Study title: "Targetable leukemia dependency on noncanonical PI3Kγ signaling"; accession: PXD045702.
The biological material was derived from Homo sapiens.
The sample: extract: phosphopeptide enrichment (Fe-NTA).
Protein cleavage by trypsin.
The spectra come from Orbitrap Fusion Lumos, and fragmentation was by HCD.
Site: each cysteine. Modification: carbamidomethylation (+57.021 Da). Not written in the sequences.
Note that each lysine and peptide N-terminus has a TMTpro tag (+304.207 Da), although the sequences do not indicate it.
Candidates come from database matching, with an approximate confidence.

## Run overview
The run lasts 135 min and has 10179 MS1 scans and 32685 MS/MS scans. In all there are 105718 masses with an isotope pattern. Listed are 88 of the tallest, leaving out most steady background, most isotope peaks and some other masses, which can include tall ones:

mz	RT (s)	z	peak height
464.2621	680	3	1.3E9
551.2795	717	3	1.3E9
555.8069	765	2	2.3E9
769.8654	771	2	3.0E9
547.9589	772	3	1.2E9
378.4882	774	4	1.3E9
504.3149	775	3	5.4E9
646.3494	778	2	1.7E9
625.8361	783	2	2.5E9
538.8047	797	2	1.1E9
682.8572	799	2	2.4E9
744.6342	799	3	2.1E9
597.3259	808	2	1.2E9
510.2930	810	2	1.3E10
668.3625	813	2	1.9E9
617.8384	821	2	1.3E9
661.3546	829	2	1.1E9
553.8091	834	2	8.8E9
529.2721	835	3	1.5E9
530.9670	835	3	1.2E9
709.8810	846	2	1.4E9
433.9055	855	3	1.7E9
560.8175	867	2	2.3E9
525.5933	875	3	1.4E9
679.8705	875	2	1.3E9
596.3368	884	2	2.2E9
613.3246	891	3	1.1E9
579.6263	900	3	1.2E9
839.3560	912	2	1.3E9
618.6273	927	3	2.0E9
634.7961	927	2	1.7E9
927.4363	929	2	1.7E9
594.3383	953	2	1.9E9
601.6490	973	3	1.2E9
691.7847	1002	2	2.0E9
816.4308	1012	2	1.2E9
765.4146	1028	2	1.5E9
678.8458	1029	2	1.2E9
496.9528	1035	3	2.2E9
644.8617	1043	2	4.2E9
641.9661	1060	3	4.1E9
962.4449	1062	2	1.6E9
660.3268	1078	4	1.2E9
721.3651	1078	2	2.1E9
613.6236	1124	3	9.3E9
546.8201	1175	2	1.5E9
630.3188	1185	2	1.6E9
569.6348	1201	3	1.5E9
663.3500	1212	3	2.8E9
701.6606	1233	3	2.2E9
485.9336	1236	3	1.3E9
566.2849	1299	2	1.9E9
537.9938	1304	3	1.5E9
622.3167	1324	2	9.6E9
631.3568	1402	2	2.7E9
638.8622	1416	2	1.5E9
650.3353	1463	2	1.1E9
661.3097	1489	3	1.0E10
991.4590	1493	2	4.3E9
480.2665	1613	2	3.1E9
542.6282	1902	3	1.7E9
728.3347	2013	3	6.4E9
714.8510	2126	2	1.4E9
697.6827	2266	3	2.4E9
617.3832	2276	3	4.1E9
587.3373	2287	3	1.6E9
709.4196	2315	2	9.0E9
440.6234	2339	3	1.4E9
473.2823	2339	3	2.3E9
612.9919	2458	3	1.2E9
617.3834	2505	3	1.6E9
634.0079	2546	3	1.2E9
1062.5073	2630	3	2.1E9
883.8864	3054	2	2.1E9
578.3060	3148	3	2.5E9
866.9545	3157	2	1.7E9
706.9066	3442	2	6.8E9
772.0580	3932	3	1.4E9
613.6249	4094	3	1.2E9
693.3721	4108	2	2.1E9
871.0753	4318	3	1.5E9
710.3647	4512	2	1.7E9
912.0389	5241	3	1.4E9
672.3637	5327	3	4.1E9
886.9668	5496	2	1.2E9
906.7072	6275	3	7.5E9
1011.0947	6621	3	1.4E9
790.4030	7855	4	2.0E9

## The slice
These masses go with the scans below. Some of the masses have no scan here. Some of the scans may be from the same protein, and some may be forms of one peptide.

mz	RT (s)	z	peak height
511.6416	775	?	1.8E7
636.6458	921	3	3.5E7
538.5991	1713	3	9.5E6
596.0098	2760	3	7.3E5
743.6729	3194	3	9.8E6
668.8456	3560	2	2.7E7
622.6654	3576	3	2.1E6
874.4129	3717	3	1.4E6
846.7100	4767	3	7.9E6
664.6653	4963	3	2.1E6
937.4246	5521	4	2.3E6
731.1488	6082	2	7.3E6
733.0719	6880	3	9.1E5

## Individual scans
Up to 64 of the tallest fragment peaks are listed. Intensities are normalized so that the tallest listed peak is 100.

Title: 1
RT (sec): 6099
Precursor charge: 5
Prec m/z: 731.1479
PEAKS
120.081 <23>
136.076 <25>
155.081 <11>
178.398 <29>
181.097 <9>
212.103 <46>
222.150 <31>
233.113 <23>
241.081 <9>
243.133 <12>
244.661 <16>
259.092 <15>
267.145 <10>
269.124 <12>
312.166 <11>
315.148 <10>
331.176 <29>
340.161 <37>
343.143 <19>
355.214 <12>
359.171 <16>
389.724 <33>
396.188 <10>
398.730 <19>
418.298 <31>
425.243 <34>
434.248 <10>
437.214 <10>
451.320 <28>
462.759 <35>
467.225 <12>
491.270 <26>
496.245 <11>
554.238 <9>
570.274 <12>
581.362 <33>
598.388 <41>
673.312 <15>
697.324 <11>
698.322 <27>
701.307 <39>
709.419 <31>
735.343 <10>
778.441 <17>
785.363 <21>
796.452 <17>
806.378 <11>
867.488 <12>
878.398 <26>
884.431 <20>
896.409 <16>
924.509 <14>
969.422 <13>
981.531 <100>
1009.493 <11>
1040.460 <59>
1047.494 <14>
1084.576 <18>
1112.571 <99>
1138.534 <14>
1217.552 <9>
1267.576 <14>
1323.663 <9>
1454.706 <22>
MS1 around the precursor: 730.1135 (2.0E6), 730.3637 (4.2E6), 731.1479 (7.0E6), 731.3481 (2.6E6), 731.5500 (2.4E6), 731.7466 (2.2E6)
Peak annotations: 233.113 = y_2 +VD, 418.298 = b_1 +L, 581.362 = b_2 +Y, 709.419 = b_3 +Q, 796.452 = b_4 +S, 867.488 = b_5 +A, 924.509 = b_6 +G, 981.531 = b_7 +G, 1112.571 = b_8 +M, 1323.663 = b_11 +PGG, 1454.706 = b_12 +M, 778.441 = b_4-H2O, 1084.576 = a_8, 212.103 = int PGG, 269.124 = int PGGG, 340.161 = int PGGGA, 343.143 = int GGMP, 359.171 = int PGGF, 396.188 = int PPSGG, 437.214 = int PGGGAP, 467.225 = int PPSGGA, 570.274 = int PTIEE, 120.081 = immonium F, 136.076 = immonium Y
Likeliest peptide: LYQSAGGMPGGMPGGFPGGGAPPSGGASSGPTIEEVD selected as M+1, 0.90

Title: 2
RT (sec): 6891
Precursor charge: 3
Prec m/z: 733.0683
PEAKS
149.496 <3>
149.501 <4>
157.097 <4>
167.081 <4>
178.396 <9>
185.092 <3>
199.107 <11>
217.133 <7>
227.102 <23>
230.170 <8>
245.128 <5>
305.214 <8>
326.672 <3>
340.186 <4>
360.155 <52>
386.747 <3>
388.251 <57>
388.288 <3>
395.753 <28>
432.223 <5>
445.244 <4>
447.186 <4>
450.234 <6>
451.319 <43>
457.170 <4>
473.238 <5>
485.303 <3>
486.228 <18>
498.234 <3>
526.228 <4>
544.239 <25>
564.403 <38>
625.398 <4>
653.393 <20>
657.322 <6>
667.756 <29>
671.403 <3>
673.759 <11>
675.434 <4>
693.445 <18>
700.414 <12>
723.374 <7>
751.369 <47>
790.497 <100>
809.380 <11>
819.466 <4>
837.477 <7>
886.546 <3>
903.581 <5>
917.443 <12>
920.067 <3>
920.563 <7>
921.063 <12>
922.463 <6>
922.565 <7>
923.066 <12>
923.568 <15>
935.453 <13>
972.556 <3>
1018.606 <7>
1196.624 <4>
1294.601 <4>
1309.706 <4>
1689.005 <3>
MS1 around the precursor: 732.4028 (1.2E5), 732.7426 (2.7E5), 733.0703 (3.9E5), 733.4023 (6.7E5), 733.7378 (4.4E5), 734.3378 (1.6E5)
Peak annotations: 451.319 = y_1 +K, 564.403 = y_2 +L, 693.445 = y_3 +E, 790.497 = y_4 +P, 395.753 = y_4++, 903.581 = y_5 +L, 1018.606 = y_6 +D, 486.228 = b_1 +T(ph), 751.369 = b_4 +PPA, 935.453 = b_6 +PS, 1294.601 = b_9 +PFD, 675.434 = y_3-H2O, 386.747 = y_4-H2O++, 485.303 = b_2-H3PO4, 653.393 = b_4-H3PO4, 837.477 = b_6-H3PO4, 917.443 = b_6-H2O, 1196.624 = b_9-H3PO4, 1309.706 = b_10-H3PO4, 723.374 = a_4, 157.097 = int PS-CO, 167.081 = int PS-H2O, 185.092 = int PS, 199.107 = int PE-CO, 217.133 = int PF-CO, 227.102 = int PE, 245.128 = int PF, 340.186 = int LPE, 360.155 = int PFD, 447.186 = int SPFD, 450.234 = int PPAPS, 473.238 = int PFDL, 544.239 = int PSPFD, 657.322 = int PSPFDL, 305.214 = cleaved tag
Likeliest peptide: T(ph)PPAPSPFDLPELK, 0.99

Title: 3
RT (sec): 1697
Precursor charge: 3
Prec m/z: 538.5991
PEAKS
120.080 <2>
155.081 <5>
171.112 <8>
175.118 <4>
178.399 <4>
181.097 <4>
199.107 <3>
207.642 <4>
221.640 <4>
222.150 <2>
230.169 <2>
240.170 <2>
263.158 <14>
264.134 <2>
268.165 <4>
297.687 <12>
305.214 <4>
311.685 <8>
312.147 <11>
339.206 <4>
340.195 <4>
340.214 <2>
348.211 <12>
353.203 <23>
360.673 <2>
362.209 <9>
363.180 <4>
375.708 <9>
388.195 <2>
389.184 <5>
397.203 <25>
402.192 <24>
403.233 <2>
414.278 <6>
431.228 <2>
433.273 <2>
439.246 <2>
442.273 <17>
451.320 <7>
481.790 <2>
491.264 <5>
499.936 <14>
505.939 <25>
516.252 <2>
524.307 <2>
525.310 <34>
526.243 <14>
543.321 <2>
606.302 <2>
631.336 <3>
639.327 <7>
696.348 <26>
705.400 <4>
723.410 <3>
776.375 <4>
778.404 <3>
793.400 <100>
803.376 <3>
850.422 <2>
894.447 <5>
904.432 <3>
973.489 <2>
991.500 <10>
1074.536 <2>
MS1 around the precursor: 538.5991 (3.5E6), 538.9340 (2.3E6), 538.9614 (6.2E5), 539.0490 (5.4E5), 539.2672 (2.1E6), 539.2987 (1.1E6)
Peak annotations: none
Likeliest peptide: no reliable match

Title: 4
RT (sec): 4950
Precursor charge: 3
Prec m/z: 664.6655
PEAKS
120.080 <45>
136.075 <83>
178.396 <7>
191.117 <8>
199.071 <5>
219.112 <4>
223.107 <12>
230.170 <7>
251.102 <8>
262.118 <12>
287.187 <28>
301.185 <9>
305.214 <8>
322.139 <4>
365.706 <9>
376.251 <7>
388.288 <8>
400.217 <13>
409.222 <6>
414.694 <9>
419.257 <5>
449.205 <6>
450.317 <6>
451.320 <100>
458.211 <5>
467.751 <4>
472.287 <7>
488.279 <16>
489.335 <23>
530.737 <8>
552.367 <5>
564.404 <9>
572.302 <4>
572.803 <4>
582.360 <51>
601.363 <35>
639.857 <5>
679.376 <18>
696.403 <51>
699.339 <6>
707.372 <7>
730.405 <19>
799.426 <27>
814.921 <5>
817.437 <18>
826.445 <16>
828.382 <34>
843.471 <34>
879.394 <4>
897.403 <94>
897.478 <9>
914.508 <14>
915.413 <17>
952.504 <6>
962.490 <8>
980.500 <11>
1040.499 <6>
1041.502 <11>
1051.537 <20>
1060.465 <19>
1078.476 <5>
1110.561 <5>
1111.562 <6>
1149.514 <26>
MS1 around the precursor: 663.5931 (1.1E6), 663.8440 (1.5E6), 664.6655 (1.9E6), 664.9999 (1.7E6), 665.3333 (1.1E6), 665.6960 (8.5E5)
Peak annotations: 451.320 = y_1 +K, 582.360 = y_2 +M, 696.403 = y_3 +N, 843.471 = y_4 +F, 914.508 = y_5 +A, 419.257 = b_1 +N, 699.339 = b_3 +S(ph)L, 828.382 = b_4 +E, 915.413 = b_5 +S, 1078.476 = b_6 +Y, 1149.514 = b_7 +A, 679.376 = y_3-NH3, 826.445 = y_4-NH3, 897.478 = y_5-NH3, 488.279 = b_2-H3PO4, 601.363 = b_3-H3PO4, 730.405 = b_4-H3PO4, 817.437 = b_5-H3PO4, 897.403 = b_5-H2O, 980.500 = b_6-H3PO4, 1060.465 = b_6-H2O, 1051.537 = b_7-H3PO4, 191.117 = int AF-CO, 219.112 = int AF, 223.107 = int SY-CO, 251.102 = int SY, 262.118 = int FN, 322.139 = int SYA, 120.080 = immonium F, 136.075 = immonium Y, 305.214 = cleaved tag
Likeliest peptide: NS(ph)LESYAFNMK, 0.99

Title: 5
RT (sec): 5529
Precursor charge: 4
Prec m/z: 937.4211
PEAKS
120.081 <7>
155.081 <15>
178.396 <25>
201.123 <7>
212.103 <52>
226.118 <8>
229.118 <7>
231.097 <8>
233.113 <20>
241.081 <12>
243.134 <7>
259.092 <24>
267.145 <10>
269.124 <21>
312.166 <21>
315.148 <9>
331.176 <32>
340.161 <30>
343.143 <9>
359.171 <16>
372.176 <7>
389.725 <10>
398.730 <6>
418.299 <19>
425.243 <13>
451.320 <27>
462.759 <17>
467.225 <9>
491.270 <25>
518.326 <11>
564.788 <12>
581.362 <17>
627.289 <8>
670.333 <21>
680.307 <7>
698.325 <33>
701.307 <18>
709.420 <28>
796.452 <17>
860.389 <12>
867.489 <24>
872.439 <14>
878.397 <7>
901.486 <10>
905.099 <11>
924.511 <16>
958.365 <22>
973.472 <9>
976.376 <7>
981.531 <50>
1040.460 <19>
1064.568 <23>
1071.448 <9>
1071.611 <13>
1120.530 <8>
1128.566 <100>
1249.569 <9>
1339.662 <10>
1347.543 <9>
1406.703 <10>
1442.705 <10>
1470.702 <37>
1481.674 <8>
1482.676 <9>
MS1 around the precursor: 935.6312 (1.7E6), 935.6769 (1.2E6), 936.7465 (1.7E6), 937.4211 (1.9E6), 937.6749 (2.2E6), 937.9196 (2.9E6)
Peak annotations: 233.113 = y_2 +VD, 418.299 = b_1 +L, 581.362 = b_2 +Y, 709.420 = b_3 +Q, 796.452 = b_4 +S, 867.489 = b_5 +A, 924.511 = b_6 +G, 981.531 = b_7 +G, 1128.566 = b_8 +M(ox), 1339.662 = b_11 +PGG, 1470.702 = b_12 +M, 1481.674 = y_16-H3PO4, 1064.568 = b_8-CH4SO, 1406.703 = b_12-CH4SO, 1442.705 = a_12, 212.103 = int PGG, 226.118 = int GAP, 269.124 = int PGGG, 340.161 = int PGGGA, 343.143 = int PGGM, 359.171 = int PGGF, 372.176 = int IEE, 467.225 = int PPSGGA, 120.081 = immonium F, 1482.676 = y_16-H3PO4 isotope
Likeliest peptide: LYQSAGGM(ox)PGGMPGGFPGGGAPPSGGASS(ph)GPTIEEVD, 0.30; LYQSAGGM(ox)PGGMPGGFPGGGAPPSGGAS(ph)SGPTIEEVD, 0.30; LYQSAGGM(ox)PGGMPGGFPGGGAPPS(ph)GGASSGPTIEEVD, 0.25
These differ only in where the modification sits.

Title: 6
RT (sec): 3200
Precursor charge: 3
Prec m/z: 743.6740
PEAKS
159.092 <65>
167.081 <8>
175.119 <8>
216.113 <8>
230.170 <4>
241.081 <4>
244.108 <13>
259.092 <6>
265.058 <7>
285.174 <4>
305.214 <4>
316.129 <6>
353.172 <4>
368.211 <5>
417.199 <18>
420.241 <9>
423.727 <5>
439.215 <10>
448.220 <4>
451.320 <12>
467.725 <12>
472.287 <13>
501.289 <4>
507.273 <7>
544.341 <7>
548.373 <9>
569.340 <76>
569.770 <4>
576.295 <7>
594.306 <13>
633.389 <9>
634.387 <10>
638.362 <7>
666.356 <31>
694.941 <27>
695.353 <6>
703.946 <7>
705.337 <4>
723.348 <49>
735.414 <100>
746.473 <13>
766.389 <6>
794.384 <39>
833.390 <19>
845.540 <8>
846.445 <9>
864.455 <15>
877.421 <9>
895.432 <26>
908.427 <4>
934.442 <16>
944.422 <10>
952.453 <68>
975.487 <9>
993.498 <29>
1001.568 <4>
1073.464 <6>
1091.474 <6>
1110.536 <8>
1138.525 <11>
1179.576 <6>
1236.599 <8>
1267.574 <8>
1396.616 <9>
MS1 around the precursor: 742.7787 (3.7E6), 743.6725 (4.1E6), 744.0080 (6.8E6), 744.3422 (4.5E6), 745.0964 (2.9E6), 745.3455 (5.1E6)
Peak annotations: 175.119 = y_1 +R, 472.287 = y_4 +PSI, 569.340 = y_5 +P, 285.174 = y_5++, 833.390 = y_7 +PS(ph), 417.199 = y_7++, 1091.474 = y_9 +EE, 420.241 = b_1 +D, 507.273 = b_2 +S, 594.306 = b_3 +S, 723.348 = b_4 +E, 794.384 = b_5 +A, 895.432 = b_6 +T, 952.453 = b_7 +G, 1138.525 = b_8 +W, 1267.574 = b_9 +E, 1396.616 = b_10 +E, 638.362 = y_6-H3PO4, 735.414 = y_7-H3PO4, 368.211 = y_7-H3PO4++, 864.455 = y_8-H3PO4, 944.422 = y_8-H2O, 993.498 = y_9-H3PO4, 1073.464 = y_9-H2O, 1179.576 = y_10-H3PO4, 1236.599 = y_11-H3PO4, 576.295 = b_3-H2O, 705.337 = b_4-H2O, 877.421 = b_6-H2O, 934.442 = b_7-H2O, 695.353 = a_4, 766.389 = a_5, 1110.536 = a_8, 216.113 = int GW-CO, 241.081 = int EE-H2O, 244.108 = int GW, 259.092 = int EE, 265.058 = int PS(ph), 316.129 = int WE, 159.092 = immonium W, 305.214 = cleaved tag
Likeliest peptide: DSSEATGWEEPS(ph)PPSIR, 0.99

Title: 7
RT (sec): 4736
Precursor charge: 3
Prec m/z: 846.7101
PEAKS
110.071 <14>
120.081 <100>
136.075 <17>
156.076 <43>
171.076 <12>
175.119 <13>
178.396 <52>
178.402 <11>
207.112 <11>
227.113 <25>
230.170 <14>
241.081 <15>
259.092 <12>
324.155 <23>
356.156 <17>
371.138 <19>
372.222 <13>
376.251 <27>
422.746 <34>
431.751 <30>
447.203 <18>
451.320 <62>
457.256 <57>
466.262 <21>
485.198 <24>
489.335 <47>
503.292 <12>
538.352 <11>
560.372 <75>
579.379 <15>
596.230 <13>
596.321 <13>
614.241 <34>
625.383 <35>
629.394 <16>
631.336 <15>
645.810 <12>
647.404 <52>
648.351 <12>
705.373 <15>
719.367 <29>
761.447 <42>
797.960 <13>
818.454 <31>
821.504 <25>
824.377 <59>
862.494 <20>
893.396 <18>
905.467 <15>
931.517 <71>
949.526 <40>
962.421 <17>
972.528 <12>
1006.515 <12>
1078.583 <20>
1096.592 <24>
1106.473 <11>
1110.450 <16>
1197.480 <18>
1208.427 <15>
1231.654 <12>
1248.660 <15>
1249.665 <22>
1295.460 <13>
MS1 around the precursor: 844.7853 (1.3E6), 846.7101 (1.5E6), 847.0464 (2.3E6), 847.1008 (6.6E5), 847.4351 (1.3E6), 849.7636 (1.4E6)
Peak annotations: 156.076 = y_1 +H, 227.113 = y_2 +A, 356.156 = y_3 +E, 485.198 = y_4 +E, 614.241 = y_5 +E, 824.377 = y_7 +PI, 1208.427 = y_10 +GCS(ph), 1295.460 = y_11 +S, 376.251 = b_1 +A, 489.335 = b_2 +L, 560.372 = b_3 +A, 647.404 = b_4 +S, 761.447 = b_5 +N, 862.494 = b_6 +T, 949.526 = b_7 +S, 1096.592 = b_8 +F, 596.230 = y_5-H2O, 893.396 = y_8-H3PO4, 447.203 = y_8-H3PO4++, 1110.450 = y_10-H3PO4, 1197.480 = y_11-H3PO4, 629.394 = b_4-H2O, 931.517 = b_7-H2O, 1078.583 = b_8-H2O, 241.081 = int EE-H2O, 259.092 = int EE, 110.071 = immonium H, 120.081 = immonium F
Likeliest peptide: ALASNTSFFSGCS(ph)PIEEEAH, 0.99

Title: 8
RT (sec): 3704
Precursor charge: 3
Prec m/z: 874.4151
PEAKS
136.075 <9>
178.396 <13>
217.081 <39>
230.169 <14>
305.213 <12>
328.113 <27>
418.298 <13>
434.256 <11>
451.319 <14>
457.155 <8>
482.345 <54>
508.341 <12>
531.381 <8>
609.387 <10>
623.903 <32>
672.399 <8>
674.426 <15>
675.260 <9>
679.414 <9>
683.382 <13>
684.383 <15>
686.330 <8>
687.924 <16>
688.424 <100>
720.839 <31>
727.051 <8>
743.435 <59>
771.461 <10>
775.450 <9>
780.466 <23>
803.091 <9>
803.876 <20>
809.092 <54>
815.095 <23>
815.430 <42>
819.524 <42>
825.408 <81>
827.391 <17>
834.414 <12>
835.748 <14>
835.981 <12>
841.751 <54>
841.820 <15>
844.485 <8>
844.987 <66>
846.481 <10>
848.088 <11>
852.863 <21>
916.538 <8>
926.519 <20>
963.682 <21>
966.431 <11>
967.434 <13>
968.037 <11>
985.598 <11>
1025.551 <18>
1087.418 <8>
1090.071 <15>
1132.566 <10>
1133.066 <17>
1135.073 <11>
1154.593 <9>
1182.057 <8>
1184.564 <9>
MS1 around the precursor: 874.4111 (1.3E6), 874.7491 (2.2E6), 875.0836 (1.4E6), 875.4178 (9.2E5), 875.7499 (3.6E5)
Peak annotations: 451.319 = y_1 +K, 508.341 = y_2 +G, 609.387 = y_3 +T, 819.524 = y_5 +PL, 434.256 = b_1 +E, 827.391 = b_4 +FMD, 686.330 = b_9++, 985.598 = y_7-H3PO4, 720.839 = b_10-H3PO4++, 852.863 = b_12-H3PO4++, 841.751 = precursor-H3PO4+++, 305.213 = cleaved tag
Likeliest peptide: EFMDTTGERS(ph)PS(ph)PLTGK, 0.95

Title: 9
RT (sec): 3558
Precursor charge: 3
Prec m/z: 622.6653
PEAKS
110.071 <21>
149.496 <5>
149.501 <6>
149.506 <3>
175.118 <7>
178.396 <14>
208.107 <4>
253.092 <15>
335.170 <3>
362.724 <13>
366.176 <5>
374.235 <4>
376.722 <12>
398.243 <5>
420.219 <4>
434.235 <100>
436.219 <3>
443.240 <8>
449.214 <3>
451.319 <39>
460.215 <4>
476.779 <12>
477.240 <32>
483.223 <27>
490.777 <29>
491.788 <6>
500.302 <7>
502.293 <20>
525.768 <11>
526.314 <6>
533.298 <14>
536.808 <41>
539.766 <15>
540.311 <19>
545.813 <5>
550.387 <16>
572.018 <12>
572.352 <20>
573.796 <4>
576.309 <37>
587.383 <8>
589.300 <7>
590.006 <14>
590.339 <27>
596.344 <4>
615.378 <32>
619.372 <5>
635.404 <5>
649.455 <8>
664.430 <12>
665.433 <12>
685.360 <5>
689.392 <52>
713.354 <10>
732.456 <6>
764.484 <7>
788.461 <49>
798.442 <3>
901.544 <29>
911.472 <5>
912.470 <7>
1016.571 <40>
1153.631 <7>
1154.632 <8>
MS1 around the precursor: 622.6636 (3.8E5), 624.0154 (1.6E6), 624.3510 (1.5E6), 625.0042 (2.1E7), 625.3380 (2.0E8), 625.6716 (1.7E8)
Peak annotations: 175.118 = y_1 +R, 420.219 = y_4 +GST, 477.240 = y_5 +G, 576.309 = y_6 +V, 689.392 = y_7 +L, 788.461 = y_8 +V, 901.544 = y_9 +I, 1016.571 = y_10 +D, 1153.631 = y_11 +H, 713.354 = b_3 +S(ph)QI, 483.223 = b_5++ +HD, 539.766 = b_6++ +I, 589.300 = b_7++ +V, 460.215 = y_5-NH3, 502.293 = b_2-H3PO4, 615.378 = b_3-H3PO4, 376.722 = b_4-H3PO4++, 434.235 = b_5-H3PO4++, 490.777 = b_6-H3PO4++, 540.311 = b_7-H3PO4++, 685.360 = a_3, 590.006 = precursor-H3PO4+++, 253.092 = int HD, 366.176 = int IHD, 110.071 = immonium H, 590.339 = precursor-H3PO4+++ isotope, 1154.632 = y_11 isotope
Likeliest peptide: S(ph)QIHDIVLVGGSTR, 0.99

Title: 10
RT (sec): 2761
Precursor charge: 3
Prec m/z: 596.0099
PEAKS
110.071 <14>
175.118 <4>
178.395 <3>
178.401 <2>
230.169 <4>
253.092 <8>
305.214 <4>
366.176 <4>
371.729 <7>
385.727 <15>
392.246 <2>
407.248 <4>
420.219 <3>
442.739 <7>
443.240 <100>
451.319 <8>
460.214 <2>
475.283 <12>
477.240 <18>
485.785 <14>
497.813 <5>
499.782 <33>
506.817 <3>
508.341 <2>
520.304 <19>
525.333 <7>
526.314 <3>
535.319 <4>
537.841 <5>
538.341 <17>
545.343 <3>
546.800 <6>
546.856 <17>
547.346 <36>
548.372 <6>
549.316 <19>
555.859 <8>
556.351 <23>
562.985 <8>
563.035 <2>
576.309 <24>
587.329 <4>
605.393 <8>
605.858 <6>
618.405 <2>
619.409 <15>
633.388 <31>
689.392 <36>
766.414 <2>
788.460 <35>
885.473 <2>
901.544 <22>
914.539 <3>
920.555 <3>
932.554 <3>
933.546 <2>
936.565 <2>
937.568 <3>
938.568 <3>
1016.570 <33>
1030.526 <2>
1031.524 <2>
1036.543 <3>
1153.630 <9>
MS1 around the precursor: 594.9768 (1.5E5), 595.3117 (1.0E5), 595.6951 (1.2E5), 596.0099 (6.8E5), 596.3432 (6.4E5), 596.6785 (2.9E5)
Relative to scan 9, this peptide measures about 79.97 Da lighter. Recurring here: that scan's y_4, y_5, y_6, y_7, y_8, y_9, y_10 and y_11. Moved by the same mass, divided by the ion's charge: that scan's b_3 to 633.388, b_5++ to 443.240, b_6++ to 499.782, b_7++ to 549.316.
Peak annotations: 175.118 = y_1 +R, 420.219 = y_4 +GST, 477.240 = y_5 +G, 576.309 = y_6 +V, 689.392 = y_7 +L, 788.460 = y_8 +V, 901.544 = y_9 +I, 1016.570 = y_10 +D, 1153.630 = y_11 +H, 392.246 = b_1 +S, 520.304 = b_2 +Q, 633.388 = b_3 +I, 385.727 = b_4++ +H, 885.473 = b_5 +D, 443.240 = b_5++, 499.782 = b_6++ +I, 549.316 = b_7++ +V, 605.858 = b_8++ +L, 460.214 = y_5-NH3, 605.393 = a_3, 253.092 = int HD, 366.176 = int IHD, 110.071 = immonium H, 305.214 = cleaved tag
Likeliest peptide: SQIHDIVLVGGSTR, 0.99

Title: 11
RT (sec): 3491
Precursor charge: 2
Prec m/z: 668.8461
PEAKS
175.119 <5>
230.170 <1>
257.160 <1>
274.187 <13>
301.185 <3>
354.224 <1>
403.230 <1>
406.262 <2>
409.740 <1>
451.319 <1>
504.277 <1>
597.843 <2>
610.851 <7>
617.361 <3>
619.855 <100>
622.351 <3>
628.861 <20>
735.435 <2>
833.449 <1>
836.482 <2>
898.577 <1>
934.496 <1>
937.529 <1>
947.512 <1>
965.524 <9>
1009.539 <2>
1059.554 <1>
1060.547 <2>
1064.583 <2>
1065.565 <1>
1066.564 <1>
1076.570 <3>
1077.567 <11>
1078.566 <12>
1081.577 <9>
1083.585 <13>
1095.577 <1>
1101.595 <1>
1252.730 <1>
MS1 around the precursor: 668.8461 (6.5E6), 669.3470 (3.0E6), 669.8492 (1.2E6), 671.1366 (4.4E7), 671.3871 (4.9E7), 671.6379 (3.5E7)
Peak annotations: 175.119 = y_1 +R, 274.187 = y_2 +V, 403.230 = y_3 +E, 504.277 = y_4 +T, 617.361 = y_5 +L, 406.262 = b_1 +T, 257.160 = y_2-NH3, 833.449 = y_7-H3PO4, 622.351 = b_3-H3PO4, 735.435 = b_4-H3PO4, 836.482 = b_5-H3PO4, 965.524 = b_6-H3PO4, 1064.583 = b_7-H3PO4, 619.855 = precursor-H3PO4++
Likeliest peptide: TFS(ph)LTEVR, 0.98

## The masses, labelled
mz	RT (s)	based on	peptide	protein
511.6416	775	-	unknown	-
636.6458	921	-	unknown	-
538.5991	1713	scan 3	unknown	-
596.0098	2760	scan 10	SQIHDIVLVGGSTR	HSPA8
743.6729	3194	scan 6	DSSEATGWEEPS(ph)PPSIR	TNRC6C
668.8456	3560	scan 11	TFS(ph)LTEVR	KIF4A
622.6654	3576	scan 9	S(ph)QIHDIVLVGGSTR	HSPA8
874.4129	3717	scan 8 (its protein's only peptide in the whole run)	EFMDTTGERS(ph)PS(ph)PLTGK	SIPA1L2 (rests on one peptide)
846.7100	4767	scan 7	ALASNTSFFSGCS(ph)PIEEEAH	KIF4A (or a close relative)
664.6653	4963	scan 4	NS(ph)LESYAFNMK	HSPA8
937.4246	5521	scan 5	LYQSAGGM(ox)PGGMPGGFPGGGAPPSGGASS(ph)GPTIEEVD (site uncertain)	HSPA8
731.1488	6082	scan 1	LYQSAGGMPGGMPGGFPGGGAPPSGGASSGPTIEEVD selected as M+1	HSPA8
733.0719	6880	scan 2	T(ph)PPAPSPFDLPELK	KIF4A

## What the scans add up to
- Scans 1, 4, 5, 9 and 10: 3 peptides of Heat shock cognate 71 kDa protein (HSPA8, P11142). These scans cover residues 329-342, 540-550 and 610-646 of its 646 residues.
- Scans 2, 7 and 11: 3 peptides of Chromosome-associated kinesin KIF4A (KIF4A, O95239). These scans cover residues 799-806, 1181-1194 and 1213-1232 of its 1232 residues. 1 of the peptides could also come from a close relative.